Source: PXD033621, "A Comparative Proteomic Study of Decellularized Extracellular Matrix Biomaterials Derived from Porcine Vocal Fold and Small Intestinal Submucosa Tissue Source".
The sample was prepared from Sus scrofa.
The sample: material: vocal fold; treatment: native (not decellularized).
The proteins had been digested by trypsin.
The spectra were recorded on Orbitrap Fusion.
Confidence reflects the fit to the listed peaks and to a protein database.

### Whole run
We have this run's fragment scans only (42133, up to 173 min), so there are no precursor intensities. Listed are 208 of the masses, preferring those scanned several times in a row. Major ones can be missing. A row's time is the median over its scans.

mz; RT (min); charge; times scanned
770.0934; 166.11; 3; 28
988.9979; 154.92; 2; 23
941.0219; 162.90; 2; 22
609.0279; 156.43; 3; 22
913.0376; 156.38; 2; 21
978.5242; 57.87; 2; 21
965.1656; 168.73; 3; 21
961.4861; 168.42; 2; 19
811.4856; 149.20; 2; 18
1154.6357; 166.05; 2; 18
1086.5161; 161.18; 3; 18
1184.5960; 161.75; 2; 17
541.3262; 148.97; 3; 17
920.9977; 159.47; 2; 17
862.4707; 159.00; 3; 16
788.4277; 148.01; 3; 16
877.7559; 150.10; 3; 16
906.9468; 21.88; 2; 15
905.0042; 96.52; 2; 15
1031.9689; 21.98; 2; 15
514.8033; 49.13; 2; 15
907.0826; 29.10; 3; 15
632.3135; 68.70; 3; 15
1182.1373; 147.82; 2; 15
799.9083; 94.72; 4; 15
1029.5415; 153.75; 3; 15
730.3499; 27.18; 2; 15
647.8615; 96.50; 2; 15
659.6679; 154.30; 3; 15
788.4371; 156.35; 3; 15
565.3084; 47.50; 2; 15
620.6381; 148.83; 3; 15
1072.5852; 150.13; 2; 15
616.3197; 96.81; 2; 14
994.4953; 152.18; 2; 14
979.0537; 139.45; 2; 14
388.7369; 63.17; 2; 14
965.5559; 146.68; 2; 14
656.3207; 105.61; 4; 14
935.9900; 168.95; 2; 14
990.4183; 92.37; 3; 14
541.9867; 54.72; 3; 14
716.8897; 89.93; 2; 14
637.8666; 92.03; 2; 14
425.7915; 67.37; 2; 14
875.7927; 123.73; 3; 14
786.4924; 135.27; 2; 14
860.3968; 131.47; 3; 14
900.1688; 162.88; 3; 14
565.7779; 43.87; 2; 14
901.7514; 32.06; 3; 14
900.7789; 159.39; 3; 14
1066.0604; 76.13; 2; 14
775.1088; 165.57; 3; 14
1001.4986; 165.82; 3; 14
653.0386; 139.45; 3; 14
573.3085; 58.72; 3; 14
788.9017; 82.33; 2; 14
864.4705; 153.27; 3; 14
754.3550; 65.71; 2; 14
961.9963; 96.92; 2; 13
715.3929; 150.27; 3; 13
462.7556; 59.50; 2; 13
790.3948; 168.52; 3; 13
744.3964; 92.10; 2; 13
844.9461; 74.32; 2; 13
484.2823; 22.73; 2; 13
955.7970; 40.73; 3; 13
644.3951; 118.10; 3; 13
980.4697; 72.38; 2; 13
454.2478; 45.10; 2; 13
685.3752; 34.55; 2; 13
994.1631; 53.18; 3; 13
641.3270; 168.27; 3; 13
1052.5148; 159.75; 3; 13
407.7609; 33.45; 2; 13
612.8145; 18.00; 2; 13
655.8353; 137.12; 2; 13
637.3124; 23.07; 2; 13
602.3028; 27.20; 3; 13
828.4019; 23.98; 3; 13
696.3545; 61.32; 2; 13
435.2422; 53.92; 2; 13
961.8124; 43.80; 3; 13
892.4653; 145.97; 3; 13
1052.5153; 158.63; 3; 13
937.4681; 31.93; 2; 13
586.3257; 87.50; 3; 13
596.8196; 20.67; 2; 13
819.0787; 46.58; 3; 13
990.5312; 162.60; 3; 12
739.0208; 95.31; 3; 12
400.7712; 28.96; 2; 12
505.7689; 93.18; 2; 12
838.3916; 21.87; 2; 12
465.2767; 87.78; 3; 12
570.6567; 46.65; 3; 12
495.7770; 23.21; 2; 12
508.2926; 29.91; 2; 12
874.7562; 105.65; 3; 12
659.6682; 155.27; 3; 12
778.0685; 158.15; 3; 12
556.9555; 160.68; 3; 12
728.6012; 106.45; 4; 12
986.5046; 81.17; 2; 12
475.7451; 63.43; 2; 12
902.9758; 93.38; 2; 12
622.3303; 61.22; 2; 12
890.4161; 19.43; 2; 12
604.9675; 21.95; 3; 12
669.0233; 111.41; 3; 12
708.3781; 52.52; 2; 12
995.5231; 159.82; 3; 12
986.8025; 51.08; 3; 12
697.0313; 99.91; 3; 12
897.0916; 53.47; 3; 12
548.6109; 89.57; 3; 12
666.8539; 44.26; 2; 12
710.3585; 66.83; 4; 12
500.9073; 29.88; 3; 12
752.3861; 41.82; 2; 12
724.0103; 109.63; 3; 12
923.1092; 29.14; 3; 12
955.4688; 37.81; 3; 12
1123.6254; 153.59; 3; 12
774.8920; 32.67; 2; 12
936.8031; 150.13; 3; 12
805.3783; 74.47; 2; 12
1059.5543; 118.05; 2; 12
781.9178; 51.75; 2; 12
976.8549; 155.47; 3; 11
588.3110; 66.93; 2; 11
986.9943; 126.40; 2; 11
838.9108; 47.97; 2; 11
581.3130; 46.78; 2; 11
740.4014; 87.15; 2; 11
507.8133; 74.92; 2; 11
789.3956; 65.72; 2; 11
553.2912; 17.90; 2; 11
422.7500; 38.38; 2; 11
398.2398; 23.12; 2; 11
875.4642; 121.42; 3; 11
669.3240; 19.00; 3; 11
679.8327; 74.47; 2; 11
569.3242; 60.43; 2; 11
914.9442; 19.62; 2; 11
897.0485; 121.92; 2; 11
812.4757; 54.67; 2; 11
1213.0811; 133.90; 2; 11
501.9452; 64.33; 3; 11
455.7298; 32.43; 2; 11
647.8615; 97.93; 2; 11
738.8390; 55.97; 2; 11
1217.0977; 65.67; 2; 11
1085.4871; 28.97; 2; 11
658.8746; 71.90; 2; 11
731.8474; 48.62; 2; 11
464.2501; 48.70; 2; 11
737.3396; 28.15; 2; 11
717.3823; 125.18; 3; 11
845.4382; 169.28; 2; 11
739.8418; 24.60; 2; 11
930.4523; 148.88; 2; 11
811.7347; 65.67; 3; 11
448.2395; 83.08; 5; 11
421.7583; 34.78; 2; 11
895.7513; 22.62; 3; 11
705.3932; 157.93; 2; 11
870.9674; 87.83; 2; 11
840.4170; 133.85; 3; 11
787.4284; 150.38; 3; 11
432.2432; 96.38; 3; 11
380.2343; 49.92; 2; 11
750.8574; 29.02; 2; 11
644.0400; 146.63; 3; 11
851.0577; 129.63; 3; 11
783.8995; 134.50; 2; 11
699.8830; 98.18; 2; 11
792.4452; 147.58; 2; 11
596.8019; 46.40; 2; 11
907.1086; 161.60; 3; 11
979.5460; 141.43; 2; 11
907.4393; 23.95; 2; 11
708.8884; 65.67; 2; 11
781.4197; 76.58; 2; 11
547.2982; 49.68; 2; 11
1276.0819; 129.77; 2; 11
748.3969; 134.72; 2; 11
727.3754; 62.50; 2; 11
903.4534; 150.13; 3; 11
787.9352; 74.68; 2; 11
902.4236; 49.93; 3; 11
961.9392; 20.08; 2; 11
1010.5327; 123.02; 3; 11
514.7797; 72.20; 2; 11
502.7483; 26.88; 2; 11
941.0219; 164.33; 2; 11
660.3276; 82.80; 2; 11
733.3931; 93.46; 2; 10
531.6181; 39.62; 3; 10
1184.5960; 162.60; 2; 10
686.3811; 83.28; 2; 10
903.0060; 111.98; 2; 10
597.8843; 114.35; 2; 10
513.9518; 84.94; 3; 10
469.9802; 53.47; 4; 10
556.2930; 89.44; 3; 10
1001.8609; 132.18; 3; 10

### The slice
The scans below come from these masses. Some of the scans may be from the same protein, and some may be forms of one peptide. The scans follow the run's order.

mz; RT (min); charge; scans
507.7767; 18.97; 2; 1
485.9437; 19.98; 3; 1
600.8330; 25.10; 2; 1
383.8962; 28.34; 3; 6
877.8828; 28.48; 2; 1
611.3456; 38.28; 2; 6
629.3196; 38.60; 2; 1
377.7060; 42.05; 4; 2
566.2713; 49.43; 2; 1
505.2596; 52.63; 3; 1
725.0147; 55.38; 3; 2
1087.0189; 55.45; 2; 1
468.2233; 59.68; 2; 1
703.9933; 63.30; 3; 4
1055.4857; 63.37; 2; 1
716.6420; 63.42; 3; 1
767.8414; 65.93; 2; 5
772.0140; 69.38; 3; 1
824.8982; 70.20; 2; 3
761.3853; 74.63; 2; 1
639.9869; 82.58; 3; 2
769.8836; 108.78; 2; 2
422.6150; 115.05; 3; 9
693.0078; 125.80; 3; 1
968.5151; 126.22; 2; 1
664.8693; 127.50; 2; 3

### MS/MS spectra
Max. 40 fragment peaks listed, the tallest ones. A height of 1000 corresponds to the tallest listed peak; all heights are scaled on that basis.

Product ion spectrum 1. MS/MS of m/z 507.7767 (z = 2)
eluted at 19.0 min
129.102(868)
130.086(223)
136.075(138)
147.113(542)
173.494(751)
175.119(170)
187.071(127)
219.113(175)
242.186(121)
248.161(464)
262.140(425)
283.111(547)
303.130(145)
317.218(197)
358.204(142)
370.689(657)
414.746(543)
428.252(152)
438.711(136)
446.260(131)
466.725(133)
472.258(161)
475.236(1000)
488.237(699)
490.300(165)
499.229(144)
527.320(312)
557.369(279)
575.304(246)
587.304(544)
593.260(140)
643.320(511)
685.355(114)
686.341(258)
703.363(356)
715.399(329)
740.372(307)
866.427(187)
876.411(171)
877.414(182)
Fragment matches:
129.102: y1-H2O
488.237: y4
587.304: y5
414.746: y7++
147.113: y1
262.140: y2
715.399: y6
527.320: b5
130.086: y1-NH3
472.258: y8++
428.252: b4
358.204: y6++
187.071: b2
Likeliest peptide: ADIKVPEDK - 99%
Source protein: ATP synthase subunit gamma (ATP5F1C, A0A4X1T8N4)
Looks chimeric with: M[Oxidation]YQEEGLK, charge 2, m/z 507.23; its peaks: y3 317.218, y4 446.260, y5 575.304, y6 703.363, y7 866.427

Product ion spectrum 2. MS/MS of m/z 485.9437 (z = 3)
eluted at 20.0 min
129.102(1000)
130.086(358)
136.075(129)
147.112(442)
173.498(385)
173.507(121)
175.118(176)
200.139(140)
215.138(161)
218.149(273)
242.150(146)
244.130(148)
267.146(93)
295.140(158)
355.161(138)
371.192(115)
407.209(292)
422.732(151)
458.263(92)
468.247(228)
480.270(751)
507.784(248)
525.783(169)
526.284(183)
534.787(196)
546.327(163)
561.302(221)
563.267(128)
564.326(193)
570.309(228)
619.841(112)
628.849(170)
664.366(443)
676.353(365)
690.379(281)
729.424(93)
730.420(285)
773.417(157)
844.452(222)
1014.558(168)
Fragment matches:
129.102: y1-H2O
480.270: p-NH3+++
147.112: y1
130.086: y1-NH3
507.784: y9++
844.452: y7
564.326: y10++
1014.558: y9
422.732: y7++
242.150: internal-ALG
Likeliest peptide: IGSALGLPRESVEK - 90%
Source protein: Amine oxidase (A0A4X1VI28)

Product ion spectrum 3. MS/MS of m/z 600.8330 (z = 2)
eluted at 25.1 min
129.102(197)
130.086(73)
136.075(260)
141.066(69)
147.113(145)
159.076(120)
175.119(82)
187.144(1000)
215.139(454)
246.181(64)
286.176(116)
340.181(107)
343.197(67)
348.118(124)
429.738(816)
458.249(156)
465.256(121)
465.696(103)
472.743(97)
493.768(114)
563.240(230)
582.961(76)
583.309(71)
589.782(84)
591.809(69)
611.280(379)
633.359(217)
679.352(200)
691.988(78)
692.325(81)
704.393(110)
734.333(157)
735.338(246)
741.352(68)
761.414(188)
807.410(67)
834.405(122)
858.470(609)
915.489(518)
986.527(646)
Fragment matches:
187.144: a2
429.738: y9++
986.527: y11
858.470: y9
915.489: y10
215.139: b2
633.359: y6
129.102: y1-H2O
761.414: y8
458.249: y10++
147.113: y1
159.076: internal-AS
286.176: b3
493.768: y11++
704.393: y7
130.086: y1-NH3
141.066: internal-AS-H2O
343.197: b4
246.181: y2
Likeliest peptide: TLAGPGASSNVVK - 99%
Source protein: von Willebrand factor (VWF, Q28833)

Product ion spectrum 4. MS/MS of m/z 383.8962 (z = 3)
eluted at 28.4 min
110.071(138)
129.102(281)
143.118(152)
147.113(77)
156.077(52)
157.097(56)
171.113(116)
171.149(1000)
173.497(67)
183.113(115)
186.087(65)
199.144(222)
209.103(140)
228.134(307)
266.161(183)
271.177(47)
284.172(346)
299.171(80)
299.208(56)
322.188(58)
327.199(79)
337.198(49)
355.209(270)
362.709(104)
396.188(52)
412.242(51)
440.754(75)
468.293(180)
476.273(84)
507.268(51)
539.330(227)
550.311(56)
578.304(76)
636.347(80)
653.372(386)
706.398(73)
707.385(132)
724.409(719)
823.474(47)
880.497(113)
Fragment matches:
171.149: a2
724.409: y7
653.372: y6
284.172: y2
228.134: internal-VAG
129.102: y1-H2O
355.209: y3
539.330: y5
199.144: b2
266.161: y2-H2O
468.293: y4
143.118: internal-VA-CO
209.103: internal-AH
110.071: immonium H
707.385: y7-NH3
171.113: internal-VA
880.497: y9
362.709: y7++
476.273: y10++
636.347: y6-NH3
299.171: internal-NAL
327.199: b4
147.113: y1
440.754: y9++
186.087: internal-AN
322.188: internal-LAH
157.097: internal-GV
299.208: a4
412.242: y8++
337.198: y3-H2O
823.474: y8
Likeliest peptide: VVAGVANALAHK - 99%
Source protein: Hemoglobin subunit beta (HBB, P02067) (or a close relative)

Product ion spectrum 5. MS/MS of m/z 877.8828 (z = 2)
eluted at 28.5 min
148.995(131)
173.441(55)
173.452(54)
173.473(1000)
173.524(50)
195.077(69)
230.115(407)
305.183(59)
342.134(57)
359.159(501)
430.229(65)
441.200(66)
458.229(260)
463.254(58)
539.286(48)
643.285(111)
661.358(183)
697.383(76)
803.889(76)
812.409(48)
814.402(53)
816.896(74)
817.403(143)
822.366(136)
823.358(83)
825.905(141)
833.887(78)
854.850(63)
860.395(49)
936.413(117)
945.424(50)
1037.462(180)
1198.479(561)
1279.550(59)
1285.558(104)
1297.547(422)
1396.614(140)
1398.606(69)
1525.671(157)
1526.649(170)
Fragment matches:
1198.479: y11
359.159: b3
1297.547: y12
230.115: b2
458.229: b4
661.358: y7
1037.462: y10
1525.671: y14
1396.614: y13
822.366: y8
936.413: y9
441.200: b4-NH3
430.229: a4
1279.550: y12-H2O
305.183: y3
463.254: y5
342.134: b3-NH3
539.286: b5-H2O
Likeliest peptide: TQEVVC[Carboxymethyl]TNC[Carboxymethyl]PTGTTGK - 99%
Source protein: Laminin subunit gamma-1 (LAMC1, A0A8D0REQ7)

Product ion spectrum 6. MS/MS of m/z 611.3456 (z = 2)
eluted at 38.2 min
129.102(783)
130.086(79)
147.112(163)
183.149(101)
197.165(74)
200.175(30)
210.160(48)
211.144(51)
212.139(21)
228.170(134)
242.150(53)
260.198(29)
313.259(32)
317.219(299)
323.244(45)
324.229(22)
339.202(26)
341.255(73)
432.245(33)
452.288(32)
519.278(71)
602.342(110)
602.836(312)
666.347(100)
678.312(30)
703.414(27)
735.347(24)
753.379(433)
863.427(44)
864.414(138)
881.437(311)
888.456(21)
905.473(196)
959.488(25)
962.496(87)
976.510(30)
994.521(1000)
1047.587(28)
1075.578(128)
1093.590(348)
Fragment matches:
994.521: y9
129.102: y1-H2O
753.379: y7
1093.590: y10
602.836: p-NH3++
881.437: y8
317.219: y3
905.473: b8
147.112: y1
864.414: y8-NH3
228.170: b2
1075.578: b10
602.342: p-H2O++
666.347: y6
962.496: b9
130.086: y1-NH3
341.255: b3
519.278: y5
242.150: internal-LQ
211.144: b2-NH3
210.160: b2-H2O
323.244: b3-H2O
863.427: y8-H2O
432.245: y4
313.259: a3
452.288: b4-NH3
976.510: y9-H2O
200.175: a2
260.198: y2
1047.587: a10
703.414: b6
324.229: b3-NH3
Likeliest peptide: KVLQSFSDGLK - 99%
Source protein: Hemoglobin subunit beta (HBB, P02067) (or a close relative)

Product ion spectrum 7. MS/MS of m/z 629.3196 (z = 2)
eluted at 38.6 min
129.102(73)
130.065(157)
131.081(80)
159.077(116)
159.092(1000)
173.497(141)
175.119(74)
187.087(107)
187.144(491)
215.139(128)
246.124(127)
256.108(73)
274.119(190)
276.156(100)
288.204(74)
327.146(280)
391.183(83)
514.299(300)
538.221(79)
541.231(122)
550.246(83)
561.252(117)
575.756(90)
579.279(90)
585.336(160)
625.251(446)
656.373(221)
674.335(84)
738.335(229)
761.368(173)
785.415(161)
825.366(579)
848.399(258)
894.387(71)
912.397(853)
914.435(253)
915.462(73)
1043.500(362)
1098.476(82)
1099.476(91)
Fragment matches:
187.144: a2
1043.500: y9
514.299: y4
656.373: y6
785.415: y7
585.336: y5
215.139: b2
288.204: y2
175.119: y1
Likeliest peptide: TIEEEAAPEIR - 99%
Source protein: Voltage-dependent L-type calcium channel subunit alpha (CACNA1S, A0A8D1R0T7)
Looks chimeric with: ASWSSLSM[Oxidation]DEK, charge 2, m/z 628.78; its peaks: b2 159.077, y2 276.156, y3 391.183, y4 538.221, y5 625.251, y6 738.335, y7 825.366, y8 912.397, y9 1098.476

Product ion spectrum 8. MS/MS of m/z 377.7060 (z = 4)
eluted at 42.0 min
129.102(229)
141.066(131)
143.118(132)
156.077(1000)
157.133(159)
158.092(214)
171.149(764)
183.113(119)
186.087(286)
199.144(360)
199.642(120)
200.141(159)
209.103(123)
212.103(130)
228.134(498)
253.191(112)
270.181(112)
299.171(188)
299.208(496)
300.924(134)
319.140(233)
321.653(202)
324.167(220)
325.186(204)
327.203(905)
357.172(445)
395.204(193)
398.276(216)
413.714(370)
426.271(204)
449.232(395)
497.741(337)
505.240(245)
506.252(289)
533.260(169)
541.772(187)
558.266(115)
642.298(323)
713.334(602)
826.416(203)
Compared with scan 4, this peptide measures about 358.13 Da heavier. Recurring here: scan 4's b2 and b4. Shifted by that mass, divided by the ion's charge: scan 4's y1 to 505.240 (y3 here), y2 to 642.298 (y4 here), y3 to 713.334 (y5 here), y4 to 826.416 (y6 here), y7++ to 541.772 (y9++ here).
Fragment matches:
156.077: y1
327.203: b4
171.149: a2
713.334: y5
228.134: internal-VAG
299.208: a4
357.172: y5++
449.232: y7++
413.714: y6++
199.144: b2
497.741: y8-NH3++
642.298: y4
506.252: y8++
186.087: internal-AN
505.240: y3
319.140: y2
324.167: internal-HK[Carboxymethyl]
398.276: a5
158.092: internal-AN-CO
426.271: b5
826.416: y6
321.653: y4++
395.204: internal-AHK[Carboxymethyl]
299.171: internal-NAL
541.772: y9++
533.260: y9-NH3++
209.103: internal-AH
558.266: internal-AHK[Carboxymethyl]Y
270.181: b3
Likeliest peptide: VVAGVANALAHK[Carboxymethyl]YH - 75%
Source protein: Hemoglobin subunit beta (HBB, P02067) (or a close relative), if the peptide is right

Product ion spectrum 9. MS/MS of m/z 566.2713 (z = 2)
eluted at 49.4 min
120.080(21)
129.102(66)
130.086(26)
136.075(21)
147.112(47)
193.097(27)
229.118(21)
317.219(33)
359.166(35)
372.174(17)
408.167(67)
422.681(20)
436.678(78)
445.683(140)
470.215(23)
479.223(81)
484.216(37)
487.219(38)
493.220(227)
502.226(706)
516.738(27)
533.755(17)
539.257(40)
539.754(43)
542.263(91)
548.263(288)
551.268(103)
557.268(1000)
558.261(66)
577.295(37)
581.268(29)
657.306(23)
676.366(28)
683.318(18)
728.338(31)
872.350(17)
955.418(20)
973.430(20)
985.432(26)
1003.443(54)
Fragment matches:
557.268: p-H2O++
129.102: y1-H2O
147.112: y1
317.219: y3
516.738: y9++
985.432: b9
130.086: y1-NH3
120.080: immonium F
872.350: b8
Likeliest peptide: VLQSFSDGLK + a calcium ion in place of two protons (+37.947 Da) (site open) - 30%
Source protein: Hemoglobin subunit beta (HBB, P02067) (or a close relative), if the peptide is right

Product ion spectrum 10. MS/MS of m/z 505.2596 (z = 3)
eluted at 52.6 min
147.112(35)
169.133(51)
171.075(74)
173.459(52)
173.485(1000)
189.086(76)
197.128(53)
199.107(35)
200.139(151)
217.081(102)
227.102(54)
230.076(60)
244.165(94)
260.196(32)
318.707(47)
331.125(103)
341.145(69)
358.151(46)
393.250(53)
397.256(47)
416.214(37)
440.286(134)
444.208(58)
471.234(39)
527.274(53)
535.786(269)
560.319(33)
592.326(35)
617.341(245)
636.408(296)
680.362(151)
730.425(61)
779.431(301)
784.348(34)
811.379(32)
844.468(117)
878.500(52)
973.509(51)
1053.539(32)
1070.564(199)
Fragment matches:
535.786: y9++
617.341: y5
1070.564: y9
844.468: y7
331.125: b3
217.081: b2
189.086: a2
341.145: internal-PEN
730.425: y6
444.208: b4
527.274: y9-NH3++
973.509: y8
397.256: y3
358.151: internal-GYH
471.234: internal-LGYH
416.214: a4
147.112: y1
592.326: y10++
784.348: b7
560.319: y4
1053.539: y9-NH3
260.196: y2
Likeliest peptide: TDNLPENLGYHLK - 99%
Source protein: AMP deaminase (AMPD1, A0A8D1MIJ2)

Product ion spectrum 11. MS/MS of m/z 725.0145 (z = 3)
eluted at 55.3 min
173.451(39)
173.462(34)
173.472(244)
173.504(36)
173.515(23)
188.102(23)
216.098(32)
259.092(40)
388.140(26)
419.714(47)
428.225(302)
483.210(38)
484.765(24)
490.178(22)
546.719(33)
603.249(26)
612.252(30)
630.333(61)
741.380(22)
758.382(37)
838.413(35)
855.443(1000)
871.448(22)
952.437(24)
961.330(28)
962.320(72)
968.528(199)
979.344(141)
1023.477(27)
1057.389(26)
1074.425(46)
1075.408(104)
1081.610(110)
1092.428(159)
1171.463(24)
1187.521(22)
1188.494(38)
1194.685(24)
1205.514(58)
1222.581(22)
Fragment matches:
855.443: y7
428.225: y7++
968.528: y8
1092.428: b10
979.344: b9
1081.610: y9
1075.408: b10-NH3
962.320: b9-NH3
630.333: y5
1205.514: b11
419.714: y7-NH3++
1074.425: b10-H2O
1188.494: b11-NH3
758.382: y6
838.413: y7-NH3
216.098: b2
961.330: b9-H2O
484.765: y8++
1194.685: y10
188.102: a2
Likeliest peptide: NTSDANSC[Carboxymethyl]QIIIPQNQVNR - 90%
Source protein: Rab GDP dissociation inhibitor beta (GDI2, Q6Q7J2)

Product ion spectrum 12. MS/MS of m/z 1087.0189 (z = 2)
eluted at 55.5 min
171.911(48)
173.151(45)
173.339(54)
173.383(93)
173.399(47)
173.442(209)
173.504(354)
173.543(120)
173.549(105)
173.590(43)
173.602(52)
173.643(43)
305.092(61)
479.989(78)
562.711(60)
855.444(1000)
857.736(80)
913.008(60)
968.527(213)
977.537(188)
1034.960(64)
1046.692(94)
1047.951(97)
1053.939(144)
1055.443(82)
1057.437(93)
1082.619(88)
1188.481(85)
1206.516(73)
Fragment matches:
855.444: y7
968.527: y8
1188.481: b11-NH3
Likeliest peptide: NTSDANSC[Carboxymethyl]QIIIPQNQVNR - 60%
Source protein: Rab GDP dissociation inhibitor beta (GDI2, Q6Q7J2), if the peptide is right

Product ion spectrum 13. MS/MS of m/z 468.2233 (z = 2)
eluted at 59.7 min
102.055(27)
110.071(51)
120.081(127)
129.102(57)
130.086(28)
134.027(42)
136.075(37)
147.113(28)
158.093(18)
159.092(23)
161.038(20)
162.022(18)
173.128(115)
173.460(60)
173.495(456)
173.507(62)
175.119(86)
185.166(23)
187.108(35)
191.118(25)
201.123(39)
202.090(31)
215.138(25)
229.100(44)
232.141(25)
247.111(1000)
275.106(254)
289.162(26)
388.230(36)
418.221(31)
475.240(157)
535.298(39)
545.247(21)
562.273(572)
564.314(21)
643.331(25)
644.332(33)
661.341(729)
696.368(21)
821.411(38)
Fragment matches:
247.111: a2
661.341: y6
562.273: y5
275.106: b2
475.240: y4
175.119: y1
134.027: a1
187.108: internal-VS
418.221: y3
232.141: y2
643.331: y6-H2O
159.092: immonium W
545.247: y5-NH3
158.093: y1-NH3
Likeliest peptide: C[Carboxymethyl]IVSGWGR - 95%
Source protein: Complement factor I (A0A4X1UZG4)

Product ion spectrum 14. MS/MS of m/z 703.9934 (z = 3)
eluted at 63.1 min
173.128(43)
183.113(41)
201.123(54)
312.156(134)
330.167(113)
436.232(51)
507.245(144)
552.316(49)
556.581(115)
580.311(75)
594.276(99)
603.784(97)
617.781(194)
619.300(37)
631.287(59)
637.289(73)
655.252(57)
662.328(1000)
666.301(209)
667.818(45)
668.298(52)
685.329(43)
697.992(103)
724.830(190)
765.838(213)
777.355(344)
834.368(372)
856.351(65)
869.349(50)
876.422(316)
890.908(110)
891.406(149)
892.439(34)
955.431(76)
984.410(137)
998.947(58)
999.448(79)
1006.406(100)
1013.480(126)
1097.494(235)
Fragment matches:
662.328: y5
834.368: y13++
777.355: y6
876.422: y7
1097.494: b9
765.838: y12++
666.301: y16+++
617.781: b10++
724.830: b12++
891.406: y14++ isotope
507.245: y8++
984.410: b8
312.156: b3-H2O
1013.480: y8
330.167: b3
890.908: y14++
697.992: p-H2O+++
594.276: y14+++
999.448: y16++ isotope
955.431: y15++
580.311: b5
637.289: y15+++
856.351: b7
998.947: y16++
201.123: b2
436.232: y3
552.316: a5
685.329: y11++
173.128: a2
183.113: b2-H2O
619.300: y10-NH3++
Likeliest peptide: LSELHC[Carboxymethyl]DQLHVDPENFR - 99%
Source protein: Hemoglobin subunit beta (HBB, P02067) (or a close relative)

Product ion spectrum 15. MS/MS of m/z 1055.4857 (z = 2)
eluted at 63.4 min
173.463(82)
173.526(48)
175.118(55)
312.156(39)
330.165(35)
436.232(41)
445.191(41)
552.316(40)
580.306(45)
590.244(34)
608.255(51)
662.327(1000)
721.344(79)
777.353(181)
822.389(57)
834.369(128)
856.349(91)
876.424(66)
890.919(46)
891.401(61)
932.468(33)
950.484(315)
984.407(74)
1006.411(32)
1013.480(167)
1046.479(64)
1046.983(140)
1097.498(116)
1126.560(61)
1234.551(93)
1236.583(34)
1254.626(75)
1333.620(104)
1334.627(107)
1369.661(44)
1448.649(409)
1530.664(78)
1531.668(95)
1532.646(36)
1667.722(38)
The same neutral mass as scan 14, in a different charge state and at about the same time. Shared peaks include scan 14's b9, y3, y5, y6, y7, y8, y13++ and y14++.
Fragment matches:
662.327: y5
1448.649: b12
777.353: y6
1013.480: y8
1046.983: p-NH3++
834.369: y13++
1097.498: b9
1334.627: b11 isotope
1333.620: b11
1531.668: y12 isotope
1234.551: b10
856.349: b7
1530.664: y12
1254.626: y10
984.407: b8
876.424: y7
1046.479: p-H2O++
1126.560: y9
175.118: y1
890.919: y14++
580.306: b5
1369.661: y11
436.232: y3
552.316: a5
312.156: b3-H2O
1667.722: y13
330.165: b3
Likeliest peptide: LSELHC[Carboxymethyl]DQLHVDPENFR - 99%
Source protein: Hemoglobin subunit beta (HBB, P02067) (or a close relative)

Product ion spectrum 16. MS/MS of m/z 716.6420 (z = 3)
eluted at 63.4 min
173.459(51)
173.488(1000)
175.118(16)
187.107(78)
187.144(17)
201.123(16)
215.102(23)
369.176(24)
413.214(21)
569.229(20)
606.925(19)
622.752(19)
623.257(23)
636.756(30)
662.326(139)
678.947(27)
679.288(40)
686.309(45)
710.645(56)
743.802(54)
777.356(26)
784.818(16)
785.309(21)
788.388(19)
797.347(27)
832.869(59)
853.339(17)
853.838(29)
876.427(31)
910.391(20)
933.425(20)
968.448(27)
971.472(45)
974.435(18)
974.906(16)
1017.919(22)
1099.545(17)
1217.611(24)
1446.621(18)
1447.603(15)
Compared with scan 14, the neutral mass is about 37.95 Da heavier. Recurring here: scan 14's b2, y5, y6 and y7. Moved by the same mass, divided by the ion's charge: that scan's b10++ to 636.756, b12++ to 743.802, y12++ to 784.818, y13++ to 853.339, y14+++ to 606.925.
Fragment matches:
662.326: y5
710.645: p-H2O+++
743.802: b12++
679.288: y16+++ isotope
876.427: y7
636.756: b10++
853.838: y13++ isotope
678.947: y16+++
777.356: y6
1017.919: y16++
606.925: y14+++
853.339: y13++
201.123: b2
784.818: y12++
175.118: y1
Likeliest peptide: LSELHC[Carboxymethyl]DQLHVDPENFR + a calcium ion in place of two protons (+37.947 Da) (site open) - 90%
Source protein: Hemoglobin subunit beta (HBB, P02067) (or a close relative)

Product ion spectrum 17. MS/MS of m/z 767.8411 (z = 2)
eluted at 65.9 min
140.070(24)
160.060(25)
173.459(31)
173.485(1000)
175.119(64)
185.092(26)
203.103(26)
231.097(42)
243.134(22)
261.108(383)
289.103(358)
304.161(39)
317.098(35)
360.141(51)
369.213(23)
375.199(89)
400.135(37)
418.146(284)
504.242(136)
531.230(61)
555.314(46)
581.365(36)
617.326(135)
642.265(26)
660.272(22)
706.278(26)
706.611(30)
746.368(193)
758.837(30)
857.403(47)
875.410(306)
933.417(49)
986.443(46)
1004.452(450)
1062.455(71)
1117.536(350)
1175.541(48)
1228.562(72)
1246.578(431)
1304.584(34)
Fragment matches: no ion series assigned
Likeliest peptide: no reliable match

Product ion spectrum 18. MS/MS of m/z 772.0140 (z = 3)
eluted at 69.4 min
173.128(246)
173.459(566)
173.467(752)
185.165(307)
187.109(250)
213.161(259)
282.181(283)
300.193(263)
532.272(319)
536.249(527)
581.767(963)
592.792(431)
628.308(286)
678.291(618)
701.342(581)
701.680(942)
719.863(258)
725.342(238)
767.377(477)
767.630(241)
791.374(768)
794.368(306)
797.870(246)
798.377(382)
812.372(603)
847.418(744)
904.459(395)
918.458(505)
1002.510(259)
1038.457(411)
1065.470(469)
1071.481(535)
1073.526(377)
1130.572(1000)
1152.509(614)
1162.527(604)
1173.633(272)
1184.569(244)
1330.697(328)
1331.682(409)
Fragment matches:
581.767: y9++
791.374: y6
678.291: y5
1152.509: b11
1162.527: y9
812.372: b8
1065.470: y8
904.459: y7
794.368: b8-H2O
187.109: b2
725.342: b7
Likeliest peptide: SVGSHWASPENPC[Carboxymethyl]LINEC[Carboxymethyl]VR - 90%
Source protein: von Willebrand factor (VWF, Q28833)

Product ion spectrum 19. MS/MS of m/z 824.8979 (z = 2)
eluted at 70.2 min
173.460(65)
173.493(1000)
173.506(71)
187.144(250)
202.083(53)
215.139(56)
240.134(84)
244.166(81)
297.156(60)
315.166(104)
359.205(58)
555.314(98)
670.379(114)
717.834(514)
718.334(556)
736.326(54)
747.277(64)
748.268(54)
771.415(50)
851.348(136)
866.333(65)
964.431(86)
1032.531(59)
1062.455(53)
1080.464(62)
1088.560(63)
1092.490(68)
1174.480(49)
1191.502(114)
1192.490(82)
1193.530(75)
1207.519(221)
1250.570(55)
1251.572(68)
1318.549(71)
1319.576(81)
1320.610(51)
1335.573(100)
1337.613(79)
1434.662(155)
Fragment matches:
718.334: y13++ isotope
717.834: y13++
187.144: a2
1434.662: y13
670.379: y6
555.314: y5-H2O
1319.576: y12-H2O
244.166: y2
1337.613: y12
1251.572: y11 isotope
1032.531: y9
215.139: b2
1250.570: y11
771.415: y7
Likeliest peptide: TLPSGC[Carboxymethyl]FNTPSIEKP - 99%
Source protein: Laminin subunit gamma-1 (LAMC1, A0A8D0REQ7)

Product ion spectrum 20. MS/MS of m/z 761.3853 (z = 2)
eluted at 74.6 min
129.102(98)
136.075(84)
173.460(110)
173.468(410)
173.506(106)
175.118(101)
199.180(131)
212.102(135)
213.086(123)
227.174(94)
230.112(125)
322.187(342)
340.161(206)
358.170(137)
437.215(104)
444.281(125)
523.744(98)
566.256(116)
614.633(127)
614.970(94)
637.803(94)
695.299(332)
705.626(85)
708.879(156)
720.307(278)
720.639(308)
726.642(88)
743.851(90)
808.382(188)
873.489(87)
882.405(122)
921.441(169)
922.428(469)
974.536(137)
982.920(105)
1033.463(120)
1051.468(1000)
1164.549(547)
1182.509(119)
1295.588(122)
Fragment matches:
199.180: a2
444.281: y4
1295.588: y12
882.405: y8
1182.509: y11
129.102: y1-H2O
227.174: b2
136.075: immonium Y
Likeliest peptide: ILLGNEGC[Carboxymethyl]GYPSLK - 90%
Source protein: von Willebrand factor (VWF, Q28833)
Looks chimeric with: AGTQIENIEEDFR, charge 2, m/z 761.36; its peaks: y1 175.118, b3 230.112, y2 322.187, b4 358.170, y3 437.215, y4 566.256, y5 695.299, y6 808.382, y7 922.428, y8 1051.468, y9 1164.549

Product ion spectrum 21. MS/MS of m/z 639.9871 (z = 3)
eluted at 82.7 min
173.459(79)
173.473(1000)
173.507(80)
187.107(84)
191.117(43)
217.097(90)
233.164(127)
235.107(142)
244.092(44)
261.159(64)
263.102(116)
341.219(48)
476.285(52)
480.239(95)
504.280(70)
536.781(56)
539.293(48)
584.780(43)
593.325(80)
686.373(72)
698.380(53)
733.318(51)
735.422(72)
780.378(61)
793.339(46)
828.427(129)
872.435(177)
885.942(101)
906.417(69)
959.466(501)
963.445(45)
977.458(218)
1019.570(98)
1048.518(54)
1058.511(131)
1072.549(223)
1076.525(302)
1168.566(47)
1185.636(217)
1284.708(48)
Fragment matches:
1072.549: y9
1185.636: y10
872.435: y7
235.107: a2
828.427: y15++
263.102: b2
885.942: y16++
480.239: y8++
593.325: y10++
686.373: y5
536.781: y9++
698.380: y12-NH3++
733.318: b7
1284.708: y11
341.219: internal-QVL
244.092: internal-GGE
Likeliest peptide: FDGGEQVLLSGEFNHLR - 99%
Source protein: 2,4-dienoyl-CoA reductase [(3E)-enoyl-CoA-producing], mitochondrial (DECR, Q6XGY2)

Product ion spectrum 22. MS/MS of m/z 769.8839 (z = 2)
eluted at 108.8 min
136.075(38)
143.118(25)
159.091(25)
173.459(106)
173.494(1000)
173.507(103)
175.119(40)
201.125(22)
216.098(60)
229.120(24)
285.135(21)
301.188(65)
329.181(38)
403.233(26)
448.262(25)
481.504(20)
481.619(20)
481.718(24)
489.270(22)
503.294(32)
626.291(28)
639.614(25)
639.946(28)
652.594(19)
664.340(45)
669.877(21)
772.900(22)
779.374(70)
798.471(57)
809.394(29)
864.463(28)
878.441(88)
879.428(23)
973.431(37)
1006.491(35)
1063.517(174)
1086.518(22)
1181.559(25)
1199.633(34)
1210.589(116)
Fragment matches:
1063.517: y9
1210.589: y10
878.441: y7
779.374: y6
301.188: a4
216.098: b3
664.340: y5
175.119: y1
329.181: b4
1006.491: y8
403.233: y3
Likeliest peptide: TGGLFGQVDNFLDR - 99%
Source protein: Voltage-dependent L-type calcium channel subunit alpha (CACNA1S, A0A8D1R0T7)

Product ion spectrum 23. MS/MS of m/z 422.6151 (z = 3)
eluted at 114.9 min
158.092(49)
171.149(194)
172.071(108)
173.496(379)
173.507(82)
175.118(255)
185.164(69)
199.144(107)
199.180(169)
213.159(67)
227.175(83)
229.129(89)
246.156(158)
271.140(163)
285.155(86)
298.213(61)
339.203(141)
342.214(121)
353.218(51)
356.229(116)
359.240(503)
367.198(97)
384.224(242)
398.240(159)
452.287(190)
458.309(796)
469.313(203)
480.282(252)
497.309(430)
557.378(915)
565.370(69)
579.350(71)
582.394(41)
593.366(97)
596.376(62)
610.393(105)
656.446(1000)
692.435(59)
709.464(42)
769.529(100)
Fragment matches:
656.446: y6
557.378: y5
458.309: y4
359.240: y3
497.309: b5
175.118: y1
480.282: b5-NH3
384.224: internal-LGNV
469.313: a5
171.149: internal-VV-CO
199.180: a2
271.140: internal-GNV
398.240: b4
246.156: y2
342.214: y3-NH3
172.071: internal-GN
199.144: internal-VV
610.393: b6
769.529: y7
593.366: b6-NH3
229.129: y2-NH3
285.155: internal-LGN
227.175: b2
185.164: internal-VI-CO
213.159: internal-VI
298.213: internal-VVV
692.435: b7-NH3
158.092: y1-NH3
709.464: b7
582.394: a6
Likeliest peptide: LLGNVIVVVLAR - 75%; LLGNVLVVVLAR - 20%
Source protein: Hemoglobin subunit beta (HBB, P02067) (or a close relative)

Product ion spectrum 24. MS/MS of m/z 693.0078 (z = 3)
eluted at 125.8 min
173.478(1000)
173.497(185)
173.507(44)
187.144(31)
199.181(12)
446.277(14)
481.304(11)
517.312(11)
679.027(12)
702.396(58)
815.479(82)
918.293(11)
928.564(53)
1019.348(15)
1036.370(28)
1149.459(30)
Fragment matches:
815.479: y7
702.396: y6
928.564: y8
187.144: a2
1149.459: b9
1036.370: b8
1019.348: b8-NH3
446.277: y3
517.312: y4
Likeliest peptide: TIQQC[Carboxymethyl]C[Carboxymethyl]ENILLNAAWLK - 90%
Source protein: Aminopeptidase (NPEPPS, A0A8D1IV89)

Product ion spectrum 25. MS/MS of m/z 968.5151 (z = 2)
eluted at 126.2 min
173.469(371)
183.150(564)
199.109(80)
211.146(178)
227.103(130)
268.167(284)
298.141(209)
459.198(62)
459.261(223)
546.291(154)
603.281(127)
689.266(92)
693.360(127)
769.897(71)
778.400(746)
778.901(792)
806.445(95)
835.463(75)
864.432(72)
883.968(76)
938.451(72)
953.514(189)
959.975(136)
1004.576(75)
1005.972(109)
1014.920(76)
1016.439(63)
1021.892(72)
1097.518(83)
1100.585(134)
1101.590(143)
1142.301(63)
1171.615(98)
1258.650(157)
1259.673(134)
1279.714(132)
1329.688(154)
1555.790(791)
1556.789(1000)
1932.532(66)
Fragment matches:
1556.789: y14 isotope
778.901: y14++ isotope
1555.790: y14
778.400: y14++
183.150: internal-PI-CO
268.167: b3
459.261: y4
298.141: internal-PEA
953.514: y8
211.146: internal-PI
1258.650: y11
546.291: y5
1329.688: y12
1101.590: y9 isotope
1100.585: y9
227.103: internal-PE
693.360: y6
603.281: internal-PEASAF
1171.615: y10
806.445: y7
199.109: internal-PT
Likeliest peptide: AVPIPEASAFFIFSPTNK - 99%
Source protein: Voltage-dependent L-type calcium channel subunit alpha (CACNA1S, A0A8D1R0T7)

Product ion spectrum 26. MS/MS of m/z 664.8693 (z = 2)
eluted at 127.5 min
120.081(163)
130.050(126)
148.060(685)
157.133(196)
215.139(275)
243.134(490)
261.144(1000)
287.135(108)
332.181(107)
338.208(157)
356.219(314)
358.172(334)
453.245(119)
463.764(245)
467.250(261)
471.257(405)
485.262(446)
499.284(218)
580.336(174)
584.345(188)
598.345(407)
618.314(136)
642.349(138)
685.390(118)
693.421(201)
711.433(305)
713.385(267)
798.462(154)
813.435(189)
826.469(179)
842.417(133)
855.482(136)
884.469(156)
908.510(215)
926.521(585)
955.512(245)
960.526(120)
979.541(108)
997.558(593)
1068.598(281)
Fragment matches:
261.144: y2
148.060: y1
997.558: b10
926.521: b9
243.134: b2
485.262: b4
598.345: b5
356.219: b3
711.433: b6
1068.598: b11
215.139: a2
713.385: y8-H2O
467.250: b4-H2O
955.512: y10-H2O
908.510: b9-H2O
693.421: b6-H2O
826.469: y9-H2O
580.336: b5-H2O
338.208: b3-H2O
798.462: b7
618.314: y7
855.482: b8
130.050: y1-H2O
287.135: internal-SGAA
979.541: b10-H2O
332.181: y3
Likeliest peptide: ELIEIISGAAALE - 99%
Source protein: ATP synthase subunit gamma (ATP5F1C, A0A4X1T8N4)

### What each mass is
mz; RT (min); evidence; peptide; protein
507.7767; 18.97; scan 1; ADIKVPEDK; ATP5F1C
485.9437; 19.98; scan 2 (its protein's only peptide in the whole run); IGSALGLPRESVEK; Amine oxidase (A0A4X1VI28) (rests on one peptide)
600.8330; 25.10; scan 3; TLAGPGASSNVVK; VWF
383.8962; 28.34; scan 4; VVAGVANALAHK; HBB (or a close relative)
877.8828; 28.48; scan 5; TQEVVC[Carboxymethyl]TNC[Carboxymethyl]PTGTTGK; LAMC1
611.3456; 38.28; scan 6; KVLQSFSDGLK; HBB (or a close relative)
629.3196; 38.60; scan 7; TIEEEAAPEIR; CACNA1S
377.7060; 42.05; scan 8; VVAGVANALAHK[Carboxymethyl]YH (uncertain); HBB (or a close relative), if the peptide is right
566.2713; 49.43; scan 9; VLQSFSDGLK plus a calcium ion in place of two protons (+37.947 Da), site not determined (only a guess); HBB (or a close relative), if the peptide is right
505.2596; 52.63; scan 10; TDNLPENLGYHLK; AMPD1
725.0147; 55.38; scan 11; NTSDANSC[Carboxymethyl]QIIIPQNQVNR; GDI2
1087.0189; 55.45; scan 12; NTSDANSC[Carboxymethyl]QIIIPQNQVNR (uncertain); GDI2, if the peptide is right
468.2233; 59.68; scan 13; C[Carboxymethyl]IVSGWGR; Complement factor I (A0A4X1UZG4)
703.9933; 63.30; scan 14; LSELHC[Carboxymethyl]DQLHVDPENFR; HBB (or a close relative)
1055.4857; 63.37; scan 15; LSELHC[Carboxymethyl]DQLHVDPENFR; HBB (or a close relative)
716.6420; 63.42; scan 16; LSELHC[Carboxymethyl]DQLHVDPENFR and a calcium ion in place of two protons (+37.947 Da), position not fixed by the fragments; HBB (or a close relative)
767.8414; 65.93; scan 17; unassigned; -
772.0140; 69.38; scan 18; SVGSHWASPENPC[Carboxymethyl]LINEC[Carboxymethyl]VR; VWF
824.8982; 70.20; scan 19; TLPSGC[Carboxymethyl]FNTPSIEKP; LAMC1
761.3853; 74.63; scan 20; ILLGNEGC[Carboxymethyl]GYPSLK; VWF
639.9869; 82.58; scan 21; FDGGEQVLLSGEFNHLR; DECR
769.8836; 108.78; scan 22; TGGLFGQVDNFLDR; CACNA1S
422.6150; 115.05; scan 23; LLGNVIVVVLAR (I or L uncertain); HBB (or a close relative)
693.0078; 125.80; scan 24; TIQQC[Carboxymethyl]C[Carboxymethyl]ENILLNAAWLK; NPEPPS
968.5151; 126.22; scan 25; AVPIPEASAFFIFSPTNK; CACNA1S
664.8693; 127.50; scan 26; ELIEIISGAAALE; ATP5F1C

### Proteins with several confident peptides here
- Scans 1 and 26: 2 peptides of ATP synthase subunit gamma (ATP5F1C, A0A4X1T8N4). These scans cover residues 80-88 and 286-298 of its 298 residues.
- Scans 3, 18 and 20: 3 peptides of von Willebrand factor (VWF, Q28833). These scans cover residues 581-594, 1507-1519 and 2185-2204 of its 2482 residues.
- Scans 4, 6, 14, 15, 16 and 23: 4 peptides of Hemoglobin subunit beta (HBB, P02067). These scans cover residues 67-77, 89-117 and 134-145 of its 147 residues. Scans 8 and 9 may belong here too.
- Scans 5 and 19: 2 peptides of Laminin subunit gamma-1 (LAMC1, A0A8D0REQ7). These scans cover residues 786-801 and 1594-1608 of its 1608 residues.
- Scans 7, 22 and 25: 3 peptides of Voltage-dependent L-type calcium channel subunit alpha (CACNA1S, A0A8D1R0T7). These scans cover residues 770-787, 1561-1571 and 1601-1614 of its 1930 residues.